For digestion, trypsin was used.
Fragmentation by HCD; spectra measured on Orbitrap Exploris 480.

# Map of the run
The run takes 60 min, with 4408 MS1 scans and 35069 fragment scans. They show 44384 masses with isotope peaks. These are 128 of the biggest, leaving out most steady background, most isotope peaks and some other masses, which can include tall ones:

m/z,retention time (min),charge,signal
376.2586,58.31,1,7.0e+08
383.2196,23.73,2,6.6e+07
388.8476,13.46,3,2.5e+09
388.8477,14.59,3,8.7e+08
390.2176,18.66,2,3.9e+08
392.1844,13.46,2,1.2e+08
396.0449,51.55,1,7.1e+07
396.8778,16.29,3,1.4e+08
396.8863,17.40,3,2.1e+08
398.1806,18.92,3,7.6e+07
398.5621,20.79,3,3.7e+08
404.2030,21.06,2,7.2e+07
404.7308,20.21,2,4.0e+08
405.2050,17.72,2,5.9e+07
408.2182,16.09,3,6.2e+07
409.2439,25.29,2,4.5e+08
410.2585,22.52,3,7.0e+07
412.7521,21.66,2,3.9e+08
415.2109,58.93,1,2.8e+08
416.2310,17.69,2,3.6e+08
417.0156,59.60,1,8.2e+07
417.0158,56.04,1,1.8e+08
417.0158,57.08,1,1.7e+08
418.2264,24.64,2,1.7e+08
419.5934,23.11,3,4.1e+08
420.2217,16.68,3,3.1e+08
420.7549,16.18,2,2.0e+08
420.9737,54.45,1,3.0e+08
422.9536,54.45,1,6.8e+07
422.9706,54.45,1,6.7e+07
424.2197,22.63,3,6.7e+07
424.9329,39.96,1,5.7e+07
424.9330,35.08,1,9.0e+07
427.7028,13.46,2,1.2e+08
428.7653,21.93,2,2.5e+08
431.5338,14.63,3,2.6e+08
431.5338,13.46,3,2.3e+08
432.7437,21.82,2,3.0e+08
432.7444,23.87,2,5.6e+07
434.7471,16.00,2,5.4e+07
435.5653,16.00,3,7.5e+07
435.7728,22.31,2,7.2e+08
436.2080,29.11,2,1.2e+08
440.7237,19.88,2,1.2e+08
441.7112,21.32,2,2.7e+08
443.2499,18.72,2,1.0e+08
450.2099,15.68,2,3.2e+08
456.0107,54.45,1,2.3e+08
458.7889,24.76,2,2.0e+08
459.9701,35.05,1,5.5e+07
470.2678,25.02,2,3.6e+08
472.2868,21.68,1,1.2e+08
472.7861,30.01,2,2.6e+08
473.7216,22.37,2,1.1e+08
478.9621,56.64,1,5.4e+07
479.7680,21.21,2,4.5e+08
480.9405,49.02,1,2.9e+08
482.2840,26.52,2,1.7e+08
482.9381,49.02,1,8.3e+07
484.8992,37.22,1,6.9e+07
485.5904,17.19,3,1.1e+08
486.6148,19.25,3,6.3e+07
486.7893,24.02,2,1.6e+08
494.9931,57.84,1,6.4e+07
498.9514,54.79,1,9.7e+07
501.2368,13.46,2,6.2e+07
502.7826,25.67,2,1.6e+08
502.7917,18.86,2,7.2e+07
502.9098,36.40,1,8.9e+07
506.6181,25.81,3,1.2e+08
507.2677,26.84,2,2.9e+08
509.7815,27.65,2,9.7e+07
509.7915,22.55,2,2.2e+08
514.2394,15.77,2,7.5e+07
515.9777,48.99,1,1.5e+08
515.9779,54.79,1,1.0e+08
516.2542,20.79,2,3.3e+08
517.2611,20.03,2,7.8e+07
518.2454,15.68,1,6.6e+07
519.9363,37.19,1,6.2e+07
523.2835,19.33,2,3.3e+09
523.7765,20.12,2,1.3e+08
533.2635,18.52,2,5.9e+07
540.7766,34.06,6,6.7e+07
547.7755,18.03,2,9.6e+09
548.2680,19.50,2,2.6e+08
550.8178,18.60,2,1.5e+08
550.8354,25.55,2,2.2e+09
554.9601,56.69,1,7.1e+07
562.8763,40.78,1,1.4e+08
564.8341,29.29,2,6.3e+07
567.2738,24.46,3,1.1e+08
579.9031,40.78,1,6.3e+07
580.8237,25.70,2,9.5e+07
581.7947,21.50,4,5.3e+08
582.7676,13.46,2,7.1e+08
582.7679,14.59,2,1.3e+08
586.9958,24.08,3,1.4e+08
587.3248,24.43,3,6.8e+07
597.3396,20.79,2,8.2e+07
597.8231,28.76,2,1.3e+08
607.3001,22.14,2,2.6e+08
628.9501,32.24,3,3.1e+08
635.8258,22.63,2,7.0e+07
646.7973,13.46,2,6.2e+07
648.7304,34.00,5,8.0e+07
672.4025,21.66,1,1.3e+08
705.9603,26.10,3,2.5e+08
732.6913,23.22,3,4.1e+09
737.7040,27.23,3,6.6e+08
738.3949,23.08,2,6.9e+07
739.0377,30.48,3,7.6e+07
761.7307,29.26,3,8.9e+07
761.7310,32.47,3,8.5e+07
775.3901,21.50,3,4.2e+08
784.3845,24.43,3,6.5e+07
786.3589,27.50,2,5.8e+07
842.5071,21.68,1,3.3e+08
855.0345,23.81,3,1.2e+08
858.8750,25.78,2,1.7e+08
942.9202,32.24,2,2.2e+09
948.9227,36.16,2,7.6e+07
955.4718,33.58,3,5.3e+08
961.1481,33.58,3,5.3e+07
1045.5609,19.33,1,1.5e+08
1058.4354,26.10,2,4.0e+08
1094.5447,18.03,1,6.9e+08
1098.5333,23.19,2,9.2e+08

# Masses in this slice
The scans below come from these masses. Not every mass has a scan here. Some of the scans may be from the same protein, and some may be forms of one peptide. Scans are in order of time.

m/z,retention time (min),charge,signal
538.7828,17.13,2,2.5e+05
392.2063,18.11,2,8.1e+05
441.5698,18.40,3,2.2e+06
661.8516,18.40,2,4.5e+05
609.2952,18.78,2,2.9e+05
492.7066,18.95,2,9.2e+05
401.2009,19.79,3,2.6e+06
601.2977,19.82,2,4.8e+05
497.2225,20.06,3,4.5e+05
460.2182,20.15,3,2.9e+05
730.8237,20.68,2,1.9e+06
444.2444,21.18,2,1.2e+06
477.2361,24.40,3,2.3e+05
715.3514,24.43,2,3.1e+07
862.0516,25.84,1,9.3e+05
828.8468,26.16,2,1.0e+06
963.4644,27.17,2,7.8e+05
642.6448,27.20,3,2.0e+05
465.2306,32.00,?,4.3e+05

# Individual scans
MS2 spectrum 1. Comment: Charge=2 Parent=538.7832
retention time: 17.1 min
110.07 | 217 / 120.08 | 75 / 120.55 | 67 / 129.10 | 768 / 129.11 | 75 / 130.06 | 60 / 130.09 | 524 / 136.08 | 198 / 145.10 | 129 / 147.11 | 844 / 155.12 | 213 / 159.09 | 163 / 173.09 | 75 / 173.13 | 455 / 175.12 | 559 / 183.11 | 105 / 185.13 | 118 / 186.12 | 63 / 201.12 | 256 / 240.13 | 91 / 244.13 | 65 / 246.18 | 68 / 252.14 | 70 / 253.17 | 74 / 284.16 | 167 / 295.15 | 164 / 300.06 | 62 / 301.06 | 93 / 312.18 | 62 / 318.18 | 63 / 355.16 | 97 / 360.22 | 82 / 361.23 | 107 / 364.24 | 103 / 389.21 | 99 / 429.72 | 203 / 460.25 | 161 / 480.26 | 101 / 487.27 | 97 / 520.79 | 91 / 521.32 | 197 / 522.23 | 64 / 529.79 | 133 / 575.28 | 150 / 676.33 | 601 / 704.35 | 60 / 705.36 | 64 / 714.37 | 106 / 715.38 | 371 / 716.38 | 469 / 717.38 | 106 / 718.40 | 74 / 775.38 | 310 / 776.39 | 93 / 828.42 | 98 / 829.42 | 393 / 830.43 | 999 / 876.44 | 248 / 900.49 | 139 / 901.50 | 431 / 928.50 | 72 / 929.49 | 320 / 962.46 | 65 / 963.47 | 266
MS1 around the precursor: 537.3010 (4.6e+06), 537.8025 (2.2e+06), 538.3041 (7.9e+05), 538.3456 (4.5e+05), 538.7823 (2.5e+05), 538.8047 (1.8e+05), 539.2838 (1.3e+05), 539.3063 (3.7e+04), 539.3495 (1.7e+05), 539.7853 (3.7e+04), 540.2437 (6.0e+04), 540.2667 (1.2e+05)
Likeliest peptide: LSTVTDAAGNK
Confidence in the match: secure
Marked peaks:
  129.10 y1-H2O
  130.09 y1-NH3
  147.11 y1
  173.13 a2
  183.11 b2-H2O
  201.12 b2
  244.13 y2-NH3
  284.16 b3-H2O
  318.18 y3
  389.21 y4
  429.72 y9-H2O++
  460.25 y5
  575.28 y6
  676.33 y7
  876.44 y9
  963.47 y10

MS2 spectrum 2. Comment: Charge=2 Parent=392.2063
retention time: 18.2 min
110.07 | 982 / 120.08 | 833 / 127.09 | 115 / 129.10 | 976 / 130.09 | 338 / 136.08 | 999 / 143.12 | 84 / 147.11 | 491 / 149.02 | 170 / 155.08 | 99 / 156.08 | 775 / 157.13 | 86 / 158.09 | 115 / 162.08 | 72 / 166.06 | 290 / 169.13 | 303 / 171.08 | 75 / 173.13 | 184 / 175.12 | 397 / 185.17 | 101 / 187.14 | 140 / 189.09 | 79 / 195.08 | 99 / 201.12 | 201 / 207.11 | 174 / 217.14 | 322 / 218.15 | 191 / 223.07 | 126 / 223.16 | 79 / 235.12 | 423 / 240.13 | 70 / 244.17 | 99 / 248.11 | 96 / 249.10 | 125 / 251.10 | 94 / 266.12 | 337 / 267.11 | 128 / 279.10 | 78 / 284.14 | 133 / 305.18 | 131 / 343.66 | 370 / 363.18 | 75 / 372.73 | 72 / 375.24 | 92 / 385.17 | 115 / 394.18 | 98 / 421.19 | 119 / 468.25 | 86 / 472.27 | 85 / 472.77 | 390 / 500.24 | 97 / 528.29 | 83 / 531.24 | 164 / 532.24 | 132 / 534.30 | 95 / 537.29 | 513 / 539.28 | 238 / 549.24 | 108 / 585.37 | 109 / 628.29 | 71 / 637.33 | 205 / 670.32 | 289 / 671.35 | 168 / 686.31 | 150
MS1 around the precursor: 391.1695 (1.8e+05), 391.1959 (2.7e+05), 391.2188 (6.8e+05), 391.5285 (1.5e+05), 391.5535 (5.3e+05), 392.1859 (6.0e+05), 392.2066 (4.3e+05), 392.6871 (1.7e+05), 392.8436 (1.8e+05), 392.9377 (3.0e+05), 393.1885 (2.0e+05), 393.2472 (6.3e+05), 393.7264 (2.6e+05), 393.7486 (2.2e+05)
Likeliest peptide: IMAYSAK
Confidence in the match: probable
Marked peaks:
  129.10 y1-H2O
  130.09 y1-NH3
  136.08 immonium Y
  147.11 y1
  201.12 y2-NH3
  217.14 a2
  218.15 y2
  305.18 y3
  468.25 y4
  539.28 y5
  670.32 y6

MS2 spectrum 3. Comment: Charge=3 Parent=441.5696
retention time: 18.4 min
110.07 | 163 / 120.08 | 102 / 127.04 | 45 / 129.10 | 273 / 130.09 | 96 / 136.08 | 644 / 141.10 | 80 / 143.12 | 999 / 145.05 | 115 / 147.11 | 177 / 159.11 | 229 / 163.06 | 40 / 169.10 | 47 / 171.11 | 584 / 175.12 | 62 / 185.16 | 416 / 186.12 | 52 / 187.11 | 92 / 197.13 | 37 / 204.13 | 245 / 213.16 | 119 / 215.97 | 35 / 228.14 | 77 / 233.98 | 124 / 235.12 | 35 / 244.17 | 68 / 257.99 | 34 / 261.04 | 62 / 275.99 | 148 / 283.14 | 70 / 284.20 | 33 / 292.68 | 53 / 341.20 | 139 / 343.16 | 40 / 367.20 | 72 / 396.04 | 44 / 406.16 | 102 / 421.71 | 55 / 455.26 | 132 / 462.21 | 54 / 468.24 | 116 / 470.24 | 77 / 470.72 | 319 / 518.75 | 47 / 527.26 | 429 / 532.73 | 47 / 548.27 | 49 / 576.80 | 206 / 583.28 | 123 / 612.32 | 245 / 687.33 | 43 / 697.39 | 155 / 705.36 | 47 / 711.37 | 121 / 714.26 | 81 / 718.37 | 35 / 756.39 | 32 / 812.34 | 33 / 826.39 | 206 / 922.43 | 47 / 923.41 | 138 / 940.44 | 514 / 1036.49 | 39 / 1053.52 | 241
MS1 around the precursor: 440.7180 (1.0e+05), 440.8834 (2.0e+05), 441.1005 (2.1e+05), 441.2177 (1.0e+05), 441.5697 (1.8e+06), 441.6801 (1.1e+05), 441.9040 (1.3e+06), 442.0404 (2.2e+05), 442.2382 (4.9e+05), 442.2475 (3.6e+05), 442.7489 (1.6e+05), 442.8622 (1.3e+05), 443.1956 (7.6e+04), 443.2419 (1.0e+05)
Likeliest peptide: VAVINDKDTYGK
Confidence in the match: secure
Marked peaks:
  129.10 y1-H2O
  130.09 y1-NH3
  136.08 immonium Y
  143.12 a2
  147.11 y1
  171.11 b2
  185.16 internal VI-CO
  186.12 y2-H2O
  187.11 y2-NH3
  204.13 y2
  213.16 internal VI
  228.14 internal IN
  284.20 internal AVI
  343.16 internal IND
  367.20 y3
  462.21 y8-NH3++
  468.24 y4
  470.24 b9-NH3++
  470.72 y8++
  518.75 y9-NH3++
  527.26 y9++
  576.80 y10++
  612.32 y11++
  711.37 y6
  826.39 y7
  922.43 y8-H2O
  923.41 y8-NH3
  940.44 y8
  1036.49 y9-NH3
  1053.52 y9

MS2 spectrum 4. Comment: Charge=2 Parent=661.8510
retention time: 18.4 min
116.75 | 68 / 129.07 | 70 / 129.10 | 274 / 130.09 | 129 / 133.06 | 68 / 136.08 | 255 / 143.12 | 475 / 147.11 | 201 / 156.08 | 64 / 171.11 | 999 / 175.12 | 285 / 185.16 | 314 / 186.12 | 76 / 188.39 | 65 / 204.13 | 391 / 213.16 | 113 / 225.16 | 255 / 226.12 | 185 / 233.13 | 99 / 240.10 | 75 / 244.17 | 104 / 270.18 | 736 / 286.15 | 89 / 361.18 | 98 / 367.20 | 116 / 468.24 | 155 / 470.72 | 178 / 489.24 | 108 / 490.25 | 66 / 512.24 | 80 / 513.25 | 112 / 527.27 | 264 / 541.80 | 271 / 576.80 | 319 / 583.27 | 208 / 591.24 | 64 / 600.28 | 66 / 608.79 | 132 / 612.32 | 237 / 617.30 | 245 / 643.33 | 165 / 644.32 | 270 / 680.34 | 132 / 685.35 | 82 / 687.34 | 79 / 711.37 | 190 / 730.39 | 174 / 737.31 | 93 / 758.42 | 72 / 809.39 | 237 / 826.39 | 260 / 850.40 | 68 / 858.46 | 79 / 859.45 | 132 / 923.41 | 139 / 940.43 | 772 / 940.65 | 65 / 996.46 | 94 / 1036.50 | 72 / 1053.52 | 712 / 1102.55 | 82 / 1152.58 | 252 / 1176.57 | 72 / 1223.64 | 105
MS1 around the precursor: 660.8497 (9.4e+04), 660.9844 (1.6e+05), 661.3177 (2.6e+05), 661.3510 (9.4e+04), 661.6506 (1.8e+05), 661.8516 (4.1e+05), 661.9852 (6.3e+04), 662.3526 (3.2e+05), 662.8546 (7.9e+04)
Same neutral mass as scan 3, at another charge and at about the same time. The peaks in common include that scan's y6, y7, y8, y8++, y9, y9++, y10++ and y11++.
Likeliest peptide: VAVINDKDTYGK
Confidence in the match: secure
Marked peaks:
  129.10 y1-H2O
  130.09 y1-NH3
  136.08 immonium Y
  143.12 a2
  147.11 y1
  171.11 b2
  185.16 internal VI-CO
  186.12 y2-H2O
  204.13 y2
  213.16 internal VI
  270.18 b3
  367.20 y3
  468.24 y4
  470.72 y8++
  527.27 y9++
  576.80 y10++
  583.27 y5
  612.32 y11++
  711.37 y6
  826.39 y7
  923.41 y8-NH3
  940.43 y8
  1036.50 y9-NH3
  1053.52 y9
  1102.55 b10-NH3
  1152.58 y10
  1176.57 b11
  1223.64 y11

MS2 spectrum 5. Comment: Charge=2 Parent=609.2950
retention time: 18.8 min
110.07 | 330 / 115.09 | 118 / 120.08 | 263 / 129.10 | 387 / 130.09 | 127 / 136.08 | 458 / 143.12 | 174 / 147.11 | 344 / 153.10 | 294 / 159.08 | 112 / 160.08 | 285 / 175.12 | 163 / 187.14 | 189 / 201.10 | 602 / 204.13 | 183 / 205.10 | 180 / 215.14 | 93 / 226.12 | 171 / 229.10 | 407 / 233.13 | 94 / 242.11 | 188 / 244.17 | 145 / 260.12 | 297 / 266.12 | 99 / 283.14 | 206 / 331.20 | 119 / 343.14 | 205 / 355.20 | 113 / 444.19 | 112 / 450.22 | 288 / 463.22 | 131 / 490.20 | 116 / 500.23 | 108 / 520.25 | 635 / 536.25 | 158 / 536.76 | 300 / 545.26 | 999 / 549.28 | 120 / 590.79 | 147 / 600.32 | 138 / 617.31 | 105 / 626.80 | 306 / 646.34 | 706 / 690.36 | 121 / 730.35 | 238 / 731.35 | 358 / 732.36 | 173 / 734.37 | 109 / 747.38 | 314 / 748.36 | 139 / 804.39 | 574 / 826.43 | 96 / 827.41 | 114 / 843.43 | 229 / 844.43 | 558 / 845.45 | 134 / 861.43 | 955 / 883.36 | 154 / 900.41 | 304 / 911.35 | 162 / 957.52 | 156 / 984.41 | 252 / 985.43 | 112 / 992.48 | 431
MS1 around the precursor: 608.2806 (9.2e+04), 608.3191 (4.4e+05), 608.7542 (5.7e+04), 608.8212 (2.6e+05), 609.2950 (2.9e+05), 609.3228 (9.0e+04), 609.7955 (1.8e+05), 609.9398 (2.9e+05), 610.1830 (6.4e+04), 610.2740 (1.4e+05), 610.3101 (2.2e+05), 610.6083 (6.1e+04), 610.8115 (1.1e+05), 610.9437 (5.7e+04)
Likeliest peptide: GAPMNTPVTSDK
Confidence in the match: secure
Marked peaks:
  129.10 y1-H2O
  130.09 y1-NH3
  147.11 y1
  226.12 b3
  343.14 internal PMN
  450.22 y4
  500.23 internal PVTSD
  536.25 y10-H2O++
  536.76 y10-NH3++
  545.26 y10++
  549.28 y5
  646.34 y6
  730.35 y7-NH3
  747.38 y7
  843.43 y8-H2O
  861.43 y8
  992.48 y9

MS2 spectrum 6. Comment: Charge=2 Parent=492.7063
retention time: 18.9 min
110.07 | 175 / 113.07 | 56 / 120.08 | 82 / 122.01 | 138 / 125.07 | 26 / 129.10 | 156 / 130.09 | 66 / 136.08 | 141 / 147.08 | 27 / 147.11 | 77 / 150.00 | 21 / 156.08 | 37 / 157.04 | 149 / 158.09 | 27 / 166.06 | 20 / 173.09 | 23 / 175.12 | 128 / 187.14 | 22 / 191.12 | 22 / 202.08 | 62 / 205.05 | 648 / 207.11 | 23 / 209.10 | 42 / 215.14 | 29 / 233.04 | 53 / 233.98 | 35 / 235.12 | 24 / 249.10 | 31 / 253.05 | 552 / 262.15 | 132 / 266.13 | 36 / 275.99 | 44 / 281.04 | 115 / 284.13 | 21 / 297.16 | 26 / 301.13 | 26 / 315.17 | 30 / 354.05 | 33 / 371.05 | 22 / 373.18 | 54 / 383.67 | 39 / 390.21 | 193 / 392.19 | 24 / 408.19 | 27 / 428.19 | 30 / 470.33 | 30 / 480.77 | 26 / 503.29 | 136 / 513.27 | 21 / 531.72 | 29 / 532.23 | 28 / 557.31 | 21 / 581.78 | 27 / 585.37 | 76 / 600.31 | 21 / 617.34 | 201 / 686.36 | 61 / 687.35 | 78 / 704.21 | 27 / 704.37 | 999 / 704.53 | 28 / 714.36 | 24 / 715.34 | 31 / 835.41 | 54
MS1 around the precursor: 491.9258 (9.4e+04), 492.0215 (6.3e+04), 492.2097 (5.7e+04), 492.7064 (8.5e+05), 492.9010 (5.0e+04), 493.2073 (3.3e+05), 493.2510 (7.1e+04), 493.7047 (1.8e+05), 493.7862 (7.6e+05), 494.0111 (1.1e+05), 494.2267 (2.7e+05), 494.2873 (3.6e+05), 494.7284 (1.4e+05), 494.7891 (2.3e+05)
Likeliest peptide: C(mmts)MSNLQSR
Confidence in the match: secure
Marked peaks:
  122.01 a1
  158.09 y1-NH3
  175.12 y1
  202.08 internal SN
  253.05 a2
  262.15 y2
  281.04 b2
  297.16 internal SNL-H2O
  315.17 internal SNL
  373.18 y3-NH3
  390.21 y3
  503.29 y4
  600.31 y5-NH3
  617.34 y5
  686.36 y6-H2O
  687.35 y6-NH3
  704.37 y6
  835.41 y7

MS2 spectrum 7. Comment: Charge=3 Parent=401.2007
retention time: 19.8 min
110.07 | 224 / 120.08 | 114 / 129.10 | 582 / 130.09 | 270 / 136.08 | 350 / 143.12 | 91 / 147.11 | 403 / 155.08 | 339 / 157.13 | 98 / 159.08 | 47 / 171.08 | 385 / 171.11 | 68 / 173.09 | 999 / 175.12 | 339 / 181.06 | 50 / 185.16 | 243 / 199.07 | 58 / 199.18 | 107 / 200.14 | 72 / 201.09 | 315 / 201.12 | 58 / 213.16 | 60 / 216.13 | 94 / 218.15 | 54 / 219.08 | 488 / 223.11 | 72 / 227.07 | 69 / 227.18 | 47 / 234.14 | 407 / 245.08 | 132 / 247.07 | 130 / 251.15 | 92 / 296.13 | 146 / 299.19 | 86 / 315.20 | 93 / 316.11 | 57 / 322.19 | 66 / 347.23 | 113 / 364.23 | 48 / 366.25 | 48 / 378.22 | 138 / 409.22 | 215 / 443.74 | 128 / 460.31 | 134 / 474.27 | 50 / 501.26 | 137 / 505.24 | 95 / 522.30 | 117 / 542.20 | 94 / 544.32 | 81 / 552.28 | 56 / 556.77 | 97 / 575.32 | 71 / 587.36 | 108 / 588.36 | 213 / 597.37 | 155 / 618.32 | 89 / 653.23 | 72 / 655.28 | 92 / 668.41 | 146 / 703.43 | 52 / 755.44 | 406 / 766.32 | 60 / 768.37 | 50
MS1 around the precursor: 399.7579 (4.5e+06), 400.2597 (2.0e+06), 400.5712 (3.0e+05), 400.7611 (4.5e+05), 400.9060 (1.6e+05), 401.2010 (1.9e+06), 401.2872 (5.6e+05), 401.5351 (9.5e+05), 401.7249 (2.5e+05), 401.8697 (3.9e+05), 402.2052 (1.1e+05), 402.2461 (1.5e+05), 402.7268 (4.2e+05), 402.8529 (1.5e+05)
Likeliest peptide: AEDMSAHLISK
Confidence in the match: secure
Marked peaks:
  110.07 immonium H
  129.10 y1-H2O
  130.09 y1-NH3
  147.11 y1
  159.08 internal SA
  173.09 a2
  199.18 internal LI-CO
  201.09 b2
  201.12 internal IS
  216.13 y2-H2O
  219.08 internal MS
  227.07 internal ED-H2O
  227.18 internal LI
  234.14 y2
  245.08 internal ED
  247.07 internal DM
  251.15 internal HL
  296.13 internal SAH
  299.19 y5++
  322.19 internal AHL
  347.23 y3
  364.23 internal HLI
  378.22 y7++
  409.22 internal SAHL
  443.74 y8++
  460.31 y4
  501.26 y9++
  556.77 y10-H2O++
  597.37 y5
  668.41 y6
  755.44 y7

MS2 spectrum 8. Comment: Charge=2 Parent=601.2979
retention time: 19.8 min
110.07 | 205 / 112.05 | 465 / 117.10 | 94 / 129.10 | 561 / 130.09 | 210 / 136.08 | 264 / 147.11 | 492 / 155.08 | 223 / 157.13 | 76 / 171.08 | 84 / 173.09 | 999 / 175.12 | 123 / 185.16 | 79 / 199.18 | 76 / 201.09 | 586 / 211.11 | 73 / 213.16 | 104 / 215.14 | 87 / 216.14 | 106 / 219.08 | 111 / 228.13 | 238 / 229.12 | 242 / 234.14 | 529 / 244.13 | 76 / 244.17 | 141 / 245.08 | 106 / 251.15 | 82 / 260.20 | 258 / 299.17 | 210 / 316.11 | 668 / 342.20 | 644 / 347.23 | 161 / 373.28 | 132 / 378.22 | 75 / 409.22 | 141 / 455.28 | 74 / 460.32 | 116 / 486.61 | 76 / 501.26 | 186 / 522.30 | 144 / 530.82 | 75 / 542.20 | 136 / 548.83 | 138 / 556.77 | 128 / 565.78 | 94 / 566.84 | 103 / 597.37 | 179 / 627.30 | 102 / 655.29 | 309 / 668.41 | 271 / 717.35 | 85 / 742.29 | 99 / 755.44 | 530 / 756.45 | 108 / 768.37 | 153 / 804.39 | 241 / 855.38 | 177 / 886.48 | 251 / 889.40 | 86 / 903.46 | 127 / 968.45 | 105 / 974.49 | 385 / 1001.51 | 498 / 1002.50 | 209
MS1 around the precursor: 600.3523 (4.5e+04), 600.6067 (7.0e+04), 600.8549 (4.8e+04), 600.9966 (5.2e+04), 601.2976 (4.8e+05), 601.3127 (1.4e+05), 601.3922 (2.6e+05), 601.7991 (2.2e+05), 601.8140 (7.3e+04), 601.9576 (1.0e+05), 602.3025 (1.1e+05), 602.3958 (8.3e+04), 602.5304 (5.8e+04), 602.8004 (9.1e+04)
The same neutral mass as scan 7, at another charge and at about the same time. Shared peaks include that scan's y2, y3, y4, y5, y6, y7, y7++ and y9++.
Likeliest peptide: AEDMSAHLISK
Confidence in the match: secure
Marked peaks:
  110.07 immonium H
  129.10 y1-H2O
  130.09 y1-NH3
  147.11 y1
  173.09 a2
  201.09 b2
  216.14 y2-H2O
  219.08 internal MS
  234.14 y2
  245.08 internal ED
  251.15 internal HL
  316.11 b3
  347.23 y3
  378.22 y7++
  409.22 internal SAHL
  460.32 y4
  501.26 y9++
  556.77 y10-H2O++
  565.78 y10++
  597.37 y5
  668.41 y6
  742.29 b7
  755.44 y7
  855.38 b8
  886.48 y8
  968.45 b9
  1001.51 y9

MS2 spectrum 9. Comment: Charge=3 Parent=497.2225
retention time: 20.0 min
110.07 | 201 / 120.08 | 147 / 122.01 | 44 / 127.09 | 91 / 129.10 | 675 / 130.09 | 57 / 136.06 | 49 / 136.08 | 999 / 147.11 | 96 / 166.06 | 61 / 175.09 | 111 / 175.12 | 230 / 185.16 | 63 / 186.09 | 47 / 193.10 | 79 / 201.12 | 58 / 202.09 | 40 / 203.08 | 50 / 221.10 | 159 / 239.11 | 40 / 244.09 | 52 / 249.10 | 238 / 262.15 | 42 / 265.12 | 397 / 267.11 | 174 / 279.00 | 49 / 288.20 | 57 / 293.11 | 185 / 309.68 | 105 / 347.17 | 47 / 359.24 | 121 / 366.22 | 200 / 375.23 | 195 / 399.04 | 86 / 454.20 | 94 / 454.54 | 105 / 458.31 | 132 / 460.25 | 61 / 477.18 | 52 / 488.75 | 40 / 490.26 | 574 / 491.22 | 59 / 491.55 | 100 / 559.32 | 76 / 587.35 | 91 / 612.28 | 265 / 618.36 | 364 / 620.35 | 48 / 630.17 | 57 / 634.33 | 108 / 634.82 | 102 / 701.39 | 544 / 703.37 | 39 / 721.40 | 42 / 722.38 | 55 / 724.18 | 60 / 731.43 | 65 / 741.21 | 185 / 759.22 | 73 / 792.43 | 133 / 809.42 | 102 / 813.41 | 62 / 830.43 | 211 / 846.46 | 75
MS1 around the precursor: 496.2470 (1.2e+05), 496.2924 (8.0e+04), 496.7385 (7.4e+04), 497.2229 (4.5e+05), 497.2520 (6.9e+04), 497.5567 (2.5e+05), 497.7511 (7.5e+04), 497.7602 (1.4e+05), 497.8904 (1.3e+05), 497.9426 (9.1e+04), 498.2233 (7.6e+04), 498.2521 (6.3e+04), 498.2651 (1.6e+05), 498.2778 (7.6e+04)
Likeliest peptide: EHGGNC(mmts)DIKDLSR
Confidence in the match: secure
Marked peaks:
  110.07 immonium H
  175.12 y1
  239.11 a2
  249.10 b2-H2O
  262.15 y2
  267.11 b2
  309.68 y5++
  366.22 y6++
  375.23 y3
  454.20 y12+++
  454.54 y12+++ 13C
  477.18 b5-H2O
  490.26 y4
  491.22 precursor-H2O+++
  491.55 precursor-NH3+++
  612.28 y11++
  618.36 y5
  741.21 b7-H2O
  759.22 b7
  846.46 y7
Looks chimeric with: YENEVALR [z=2] - y2 288.20, b2 293.11, y3 359.24, y4 458.31, y5 587.35, y6 701.39, y7 830.43

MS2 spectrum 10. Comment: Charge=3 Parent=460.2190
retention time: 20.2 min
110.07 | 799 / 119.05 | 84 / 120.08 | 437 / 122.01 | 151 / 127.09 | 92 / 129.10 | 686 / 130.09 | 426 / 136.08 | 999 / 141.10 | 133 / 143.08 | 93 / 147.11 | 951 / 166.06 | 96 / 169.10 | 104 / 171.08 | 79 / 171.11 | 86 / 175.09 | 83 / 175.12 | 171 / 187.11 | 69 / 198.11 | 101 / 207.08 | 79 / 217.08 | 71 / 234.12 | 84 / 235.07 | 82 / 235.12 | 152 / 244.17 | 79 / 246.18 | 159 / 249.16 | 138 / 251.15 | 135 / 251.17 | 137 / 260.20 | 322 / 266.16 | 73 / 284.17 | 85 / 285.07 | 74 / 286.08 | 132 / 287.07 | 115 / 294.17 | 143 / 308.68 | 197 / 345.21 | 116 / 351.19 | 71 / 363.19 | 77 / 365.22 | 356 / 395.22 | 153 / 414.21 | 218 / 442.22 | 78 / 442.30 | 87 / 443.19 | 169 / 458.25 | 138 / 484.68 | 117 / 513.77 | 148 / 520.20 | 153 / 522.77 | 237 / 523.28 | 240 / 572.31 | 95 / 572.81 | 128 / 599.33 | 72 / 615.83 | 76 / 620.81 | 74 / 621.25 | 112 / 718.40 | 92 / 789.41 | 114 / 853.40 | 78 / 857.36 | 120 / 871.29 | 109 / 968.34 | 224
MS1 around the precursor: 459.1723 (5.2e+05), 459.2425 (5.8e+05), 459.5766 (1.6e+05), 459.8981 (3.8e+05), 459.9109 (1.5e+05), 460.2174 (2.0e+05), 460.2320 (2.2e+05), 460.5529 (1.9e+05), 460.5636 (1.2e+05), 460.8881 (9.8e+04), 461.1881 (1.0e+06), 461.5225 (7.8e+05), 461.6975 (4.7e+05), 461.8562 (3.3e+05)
Likeliest peptide: RHTMDSEFDIK
Confidence in the match: secure
Marked peaks:
  110.07 immonium H
  120.08 immonium F
  129.10 y1-H2O
  130.09 y1-NH3
  147.11 y1
  198.11 b3++
  260.20 y2
  294.17 b2
  395.22 b3
  853.40 y7
  857.36 b7

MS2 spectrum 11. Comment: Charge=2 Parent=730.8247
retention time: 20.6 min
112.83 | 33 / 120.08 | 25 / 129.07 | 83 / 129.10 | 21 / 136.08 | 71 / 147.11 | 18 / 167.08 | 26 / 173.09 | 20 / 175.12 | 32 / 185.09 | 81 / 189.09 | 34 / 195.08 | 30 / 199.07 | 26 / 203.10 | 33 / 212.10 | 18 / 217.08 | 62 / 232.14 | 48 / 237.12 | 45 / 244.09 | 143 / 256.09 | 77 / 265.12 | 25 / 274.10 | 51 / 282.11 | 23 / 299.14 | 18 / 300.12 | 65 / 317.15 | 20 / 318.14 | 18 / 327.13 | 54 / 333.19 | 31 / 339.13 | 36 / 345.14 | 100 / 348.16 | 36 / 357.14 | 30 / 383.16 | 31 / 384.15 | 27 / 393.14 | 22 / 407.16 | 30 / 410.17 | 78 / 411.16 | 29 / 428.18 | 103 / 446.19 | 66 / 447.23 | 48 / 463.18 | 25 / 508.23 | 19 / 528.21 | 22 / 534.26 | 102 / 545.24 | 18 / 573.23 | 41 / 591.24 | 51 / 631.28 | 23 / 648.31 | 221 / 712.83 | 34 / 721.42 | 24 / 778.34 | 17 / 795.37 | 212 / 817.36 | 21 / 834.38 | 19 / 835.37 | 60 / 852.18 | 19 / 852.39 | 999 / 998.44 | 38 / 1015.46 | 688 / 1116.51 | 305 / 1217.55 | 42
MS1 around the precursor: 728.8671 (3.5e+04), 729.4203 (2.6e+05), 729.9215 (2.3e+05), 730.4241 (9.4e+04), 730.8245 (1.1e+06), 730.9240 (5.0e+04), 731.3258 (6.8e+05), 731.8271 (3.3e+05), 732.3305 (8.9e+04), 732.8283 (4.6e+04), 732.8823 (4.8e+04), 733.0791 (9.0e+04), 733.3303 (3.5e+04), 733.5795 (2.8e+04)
Likeliest peptide: AGDTTYGFNSNTGR
Confidence in the match: secure
Marked peaks:
  120.08 immonium F
  129.07 b2
  136.08 immonium Y
  175.12 y1
  185.09 internal TT-H2O
  189.09 internal DT-CO
  199.07 internal DT-H2O
  203.10 internal TT
  217.08 internal DT
  232.14 y2
  237.12 internal TY-CO
  244.09 b3
  256.09 internal GDT-H2O
  265.12 internal TY
  274.10 internal GDT
  317.15 a4
  327.13 b4-H2O
  333.19 y3
  345.14 b4
  428.18 b5-H2O
  446.19 b5
  447.23 y4
  508.23 y9++
  534.26 y5
  591.24 b6-H2O
  631.28 y6-NH3
  648.31 y6
  795.37 y7
  834.38 y8-H2O
  835.37 y8-NH3
  852.39 y8
  998.44 y9-NH3
  1015.46 y9
  1116.51 y10
  1217.55 y11

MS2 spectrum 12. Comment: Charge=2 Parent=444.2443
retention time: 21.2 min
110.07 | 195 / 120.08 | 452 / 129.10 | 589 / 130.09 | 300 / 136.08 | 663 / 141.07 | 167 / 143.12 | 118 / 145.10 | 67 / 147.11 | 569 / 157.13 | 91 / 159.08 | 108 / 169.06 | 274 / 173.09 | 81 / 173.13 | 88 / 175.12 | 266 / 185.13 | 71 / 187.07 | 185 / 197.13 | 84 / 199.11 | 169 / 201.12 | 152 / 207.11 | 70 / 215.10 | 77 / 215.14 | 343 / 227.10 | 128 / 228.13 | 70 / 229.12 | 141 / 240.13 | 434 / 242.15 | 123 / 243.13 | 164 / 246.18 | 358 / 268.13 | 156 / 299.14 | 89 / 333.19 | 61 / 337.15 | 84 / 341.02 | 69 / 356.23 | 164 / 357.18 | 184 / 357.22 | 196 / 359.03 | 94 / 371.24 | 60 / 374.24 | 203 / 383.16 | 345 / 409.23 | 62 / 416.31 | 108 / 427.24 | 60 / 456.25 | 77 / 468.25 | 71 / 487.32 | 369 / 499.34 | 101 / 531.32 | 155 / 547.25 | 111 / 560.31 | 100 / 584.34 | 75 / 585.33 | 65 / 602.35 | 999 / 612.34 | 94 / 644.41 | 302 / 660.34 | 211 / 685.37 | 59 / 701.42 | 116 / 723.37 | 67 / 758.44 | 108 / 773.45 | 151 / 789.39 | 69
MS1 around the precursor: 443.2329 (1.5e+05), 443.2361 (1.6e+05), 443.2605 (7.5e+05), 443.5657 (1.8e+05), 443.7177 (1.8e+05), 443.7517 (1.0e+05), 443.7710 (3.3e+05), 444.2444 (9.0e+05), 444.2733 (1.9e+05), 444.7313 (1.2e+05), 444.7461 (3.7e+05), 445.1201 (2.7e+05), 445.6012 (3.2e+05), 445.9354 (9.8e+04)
Likeliest peptide: EGVDLQVK
Confidence in the match: secure
Marked peaks:
  129.10 y1-H2O
  130.09 y1-NH3
  147.11 y1
  159.08 a2
  169.06 b2-H2O
  187.07 b2
  246.18 y2
  268.13 b3-H2O
  356.23 y3-H2O
  357.18 internal DLQ
  374.24 y3
  383.16 b4-H2O
  456.25 internal VDLQ
  487.32 y4
  584.34 y5-H2O
  602.35 y5
  701.42 y6
  723.37 b7-H2O
  758.44 y7

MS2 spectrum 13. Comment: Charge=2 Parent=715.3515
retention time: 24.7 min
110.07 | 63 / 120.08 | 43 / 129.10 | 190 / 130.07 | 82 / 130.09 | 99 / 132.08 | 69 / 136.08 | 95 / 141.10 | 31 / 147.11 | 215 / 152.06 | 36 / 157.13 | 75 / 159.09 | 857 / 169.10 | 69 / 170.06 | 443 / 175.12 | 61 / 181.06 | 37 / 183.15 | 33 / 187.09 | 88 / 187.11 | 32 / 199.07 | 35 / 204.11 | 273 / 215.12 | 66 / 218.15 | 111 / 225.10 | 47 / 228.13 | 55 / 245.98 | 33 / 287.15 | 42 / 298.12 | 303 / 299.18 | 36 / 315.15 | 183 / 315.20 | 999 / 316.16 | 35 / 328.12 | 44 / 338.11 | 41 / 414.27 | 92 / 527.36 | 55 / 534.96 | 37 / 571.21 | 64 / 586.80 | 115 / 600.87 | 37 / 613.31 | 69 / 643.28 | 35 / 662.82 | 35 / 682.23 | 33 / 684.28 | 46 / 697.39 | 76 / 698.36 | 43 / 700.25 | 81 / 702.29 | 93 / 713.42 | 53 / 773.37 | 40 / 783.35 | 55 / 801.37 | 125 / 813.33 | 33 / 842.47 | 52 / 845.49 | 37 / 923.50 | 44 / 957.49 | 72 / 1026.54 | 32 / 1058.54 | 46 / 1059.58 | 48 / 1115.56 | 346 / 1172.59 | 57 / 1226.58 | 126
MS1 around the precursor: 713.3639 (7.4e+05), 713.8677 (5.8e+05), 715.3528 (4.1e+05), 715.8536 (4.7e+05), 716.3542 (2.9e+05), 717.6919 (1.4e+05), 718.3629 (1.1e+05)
Likeliest peptide: WQGTDEADLVPAK
Confidence in the match: secure
Marked peaks:
  129.10 y1-H2O
  130.09 y1-NH3
  141.10 internal PA-CO
  147.11 y1
  159.09 immonium W
  169.10 internal PA
  218.15 y2
  287.15 a2
  298.12 b2-NH3
  315.15 b2
  315.20 y3
  414.27 y4
  527.36 y5
  571.21 b5-NH3
  613.31 y12-H2O++
  700.25 b6-NH3
  713.42 y7
  842.47 y8
  957.49 y9
  1058.54 y10
  1115.56 y11
  1226.58 y12-NH3

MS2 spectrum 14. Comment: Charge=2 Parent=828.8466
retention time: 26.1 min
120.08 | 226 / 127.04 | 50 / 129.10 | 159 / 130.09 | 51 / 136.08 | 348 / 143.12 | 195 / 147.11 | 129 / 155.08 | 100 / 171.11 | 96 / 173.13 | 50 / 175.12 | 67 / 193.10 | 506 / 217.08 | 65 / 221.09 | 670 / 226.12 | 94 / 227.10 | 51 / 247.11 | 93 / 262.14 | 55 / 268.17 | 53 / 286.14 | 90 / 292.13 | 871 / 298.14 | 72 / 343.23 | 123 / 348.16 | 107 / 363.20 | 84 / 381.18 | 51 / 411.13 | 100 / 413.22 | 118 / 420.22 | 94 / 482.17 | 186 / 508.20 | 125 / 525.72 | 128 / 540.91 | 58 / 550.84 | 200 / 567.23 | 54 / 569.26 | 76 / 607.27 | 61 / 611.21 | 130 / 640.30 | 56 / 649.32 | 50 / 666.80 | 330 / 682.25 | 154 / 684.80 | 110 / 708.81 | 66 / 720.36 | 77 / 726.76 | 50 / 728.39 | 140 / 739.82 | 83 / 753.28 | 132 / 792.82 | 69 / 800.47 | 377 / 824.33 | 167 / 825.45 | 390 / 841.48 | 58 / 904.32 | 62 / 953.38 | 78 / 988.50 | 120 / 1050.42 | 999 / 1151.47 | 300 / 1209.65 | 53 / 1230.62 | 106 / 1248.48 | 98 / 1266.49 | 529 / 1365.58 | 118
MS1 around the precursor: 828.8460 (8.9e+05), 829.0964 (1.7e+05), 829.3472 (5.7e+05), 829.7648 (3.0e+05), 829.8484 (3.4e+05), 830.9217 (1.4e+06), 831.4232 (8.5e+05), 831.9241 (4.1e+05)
Likeliest peptide: GYAVDTPEAAAEAC(mmts)DK
Confidence in the match: secure
Marked peaks:
  129.10 y1-H2O
  130.09 y1-NH3
  136.08 immonium Y
  143.12 internal AV-CO
  147.11 y1
  171.11 internal AV
  193.10 a2
  217.08 internal DT
  221.09 b2
  227.10 internal PE
  262.14 y2
  286.14 internal AVD
  292.13 b3
  298.14 internal PEA
  411.13 y3
  482.17 y4
  525.72 y10++
  567.23 y11-H2O++
  569.26 internal PEAAAE
  607.27 b6
  611.21 y5
  682.25 y6
  753.28 y7
  824.33 y8
  953.38 y9
  1050.42 y10
  1151.47 y11
  1248.48 y12-H2O
  1266.49 y12
  1365.58 y13
Looks chimeric with: ATALVDKDITSDPGIYPPADVQAK [z=3] - y7 728.39, y8 825.45, y9 988.50, b12 1230.62

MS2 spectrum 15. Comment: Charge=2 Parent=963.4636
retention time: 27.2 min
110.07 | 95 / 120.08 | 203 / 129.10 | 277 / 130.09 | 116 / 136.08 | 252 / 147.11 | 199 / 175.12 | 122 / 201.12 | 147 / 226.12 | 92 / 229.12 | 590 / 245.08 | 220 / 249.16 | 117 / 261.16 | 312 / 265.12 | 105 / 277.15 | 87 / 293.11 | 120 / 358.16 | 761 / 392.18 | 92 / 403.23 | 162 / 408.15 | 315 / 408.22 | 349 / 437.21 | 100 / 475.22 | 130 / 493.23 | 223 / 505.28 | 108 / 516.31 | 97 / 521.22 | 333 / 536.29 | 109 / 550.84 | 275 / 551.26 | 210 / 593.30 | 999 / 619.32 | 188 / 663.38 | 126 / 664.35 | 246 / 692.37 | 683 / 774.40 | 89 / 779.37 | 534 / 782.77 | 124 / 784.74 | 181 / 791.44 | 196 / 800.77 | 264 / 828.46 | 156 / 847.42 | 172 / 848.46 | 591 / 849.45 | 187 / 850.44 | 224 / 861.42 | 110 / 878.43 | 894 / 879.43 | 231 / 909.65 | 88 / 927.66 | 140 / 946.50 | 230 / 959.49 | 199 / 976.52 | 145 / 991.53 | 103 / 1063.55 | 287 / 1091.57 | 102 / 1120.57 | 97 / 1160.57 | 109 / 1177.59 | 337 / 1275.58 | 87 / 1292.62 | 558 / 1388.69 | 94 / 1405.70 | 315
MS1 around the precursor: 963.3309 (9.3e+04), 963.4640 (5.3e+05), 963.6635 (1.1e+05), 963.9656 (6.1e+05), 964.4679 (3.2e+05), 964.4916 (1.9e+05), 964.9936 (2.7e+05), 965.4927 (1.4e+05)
Likeliest peptide: LDEYLDNSQGVVGQFNK
Confidence in the match: secure
Marked peaks:
  120.08 immonium F
  129.10 y1-H2O
  130.09 y1-NH3
  136.08 immonium Y
  147.11 y1
  201.12 a2
  229.12 b2
  245.08 internal DE
  249.16 internal YL-CO
  261.16 y2
  265.12 internal EY-CO
  277.15 internal YL
  293.11 internal EY
  358.16 b3
  392.18 internal YLD
  408.22 y3
  493.23 a4
  521.22 b4
  536.29 y4
  593.30 y5
  692.37 y6
  774.40 y7-NH3
  791.44 y7
  848.46 y8
  959.49 y9-NH3
  976.52 y9
  1063.55 y10
  1160.57 y11-NH3
  1177.59 y11
  1275.58 y12-NH3
  1292.62 y12
  1388.69 y13-NH3
  1405.70 y13

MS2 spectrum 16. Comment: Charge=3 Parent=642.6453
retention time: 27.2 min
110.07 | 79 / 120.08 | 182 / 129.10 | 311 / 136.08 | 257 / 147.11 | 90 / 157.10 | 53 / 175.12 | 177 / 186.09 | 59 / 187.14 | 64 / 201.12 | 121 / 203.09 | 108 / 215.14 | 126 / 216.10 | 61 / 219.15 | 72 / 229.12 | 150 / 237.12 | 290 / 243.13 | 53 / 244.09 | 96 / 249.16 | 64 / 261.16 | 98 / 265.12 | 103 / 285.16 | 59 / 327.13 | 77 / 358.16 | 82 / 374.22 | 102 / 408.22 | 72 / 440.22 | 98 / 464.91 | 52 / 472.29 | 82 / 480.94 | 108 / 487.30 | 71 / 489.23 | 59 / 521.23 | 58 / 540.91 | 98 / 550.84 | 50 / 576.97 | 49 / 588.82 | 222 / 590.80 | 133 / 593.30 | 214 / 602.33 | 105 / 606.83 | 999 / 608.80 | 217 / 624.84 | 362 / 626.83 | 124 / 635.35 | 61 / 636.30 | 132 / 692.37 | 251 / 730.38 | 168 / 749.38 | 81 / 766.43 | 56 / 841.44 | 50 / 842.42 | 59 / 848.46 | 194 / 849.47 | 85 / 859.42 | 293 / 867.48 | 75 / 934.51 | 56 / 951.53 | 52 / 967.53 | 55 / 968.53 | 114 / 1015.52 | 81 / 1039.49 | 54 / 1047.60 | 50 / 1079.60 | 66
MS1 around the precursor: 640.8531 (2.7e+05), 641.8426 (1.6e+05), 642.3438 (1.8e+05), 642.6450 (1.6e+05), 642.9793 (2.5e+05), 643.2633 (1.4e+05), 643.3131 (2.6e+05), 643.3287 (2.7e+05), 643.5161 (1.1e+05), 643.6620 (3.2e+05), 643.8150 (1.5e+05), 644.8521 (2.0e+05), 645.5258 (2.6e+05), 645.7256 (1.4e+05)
Same neutral mass as scan 15, in a different charge state and at about the same time. Shared peaks include scan 15's b3, b4, y1, y2, y3, y5, y6 and y8.
Likeliest peptide: LDEYLDNSQGVVGQFNK
Confidence in the match: secure
Marked peaks:
  120.08 immonium F
  129.10 y1-H2O
  136.08 immonium Y
  147.11 y1
  201.12 a2
  229.12 b2
  261.16 y2
  285.16 internal QGV
  358.16 b3
  408.22 y3
  521.23 b4
  593.30 y5
  692.37 y6
  848.46 y8

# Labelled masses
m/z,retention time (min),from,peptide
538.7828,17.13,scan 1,LSTVTDAAGNK
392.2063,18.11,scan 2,IMAYSAK
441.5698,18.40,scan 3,VAVINDKDTYGK
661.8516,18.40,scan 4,VAVINDKDTYGK
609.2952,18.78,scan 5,GAPMNTPVTSDK
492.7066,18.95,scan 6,C(mmts)MSNLQSR
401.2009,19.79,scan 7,AEDMSAHLISK
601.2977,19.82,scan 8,AEDMSAHLISK
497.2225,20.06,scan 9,EHGGNC(mmts)DIKDLSR
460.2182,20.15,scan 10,RHTMDSEFDIK
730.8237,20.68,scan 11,AGDTTYGFNSNTGR
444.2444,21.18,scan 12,EGVDLQVK
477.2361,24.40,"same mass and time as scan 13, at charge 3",WQGTDEADLVPAK
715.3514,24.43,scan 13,WQGTDEADLVPAK
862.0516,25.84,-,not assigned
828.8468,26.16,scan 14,GYAVDTPEAAAEAC(mmts)DK
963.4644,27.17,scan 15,LDEYLDNSQGVVGQFNK
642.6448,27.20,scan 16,LDEYLDNSQGVVGQFNK
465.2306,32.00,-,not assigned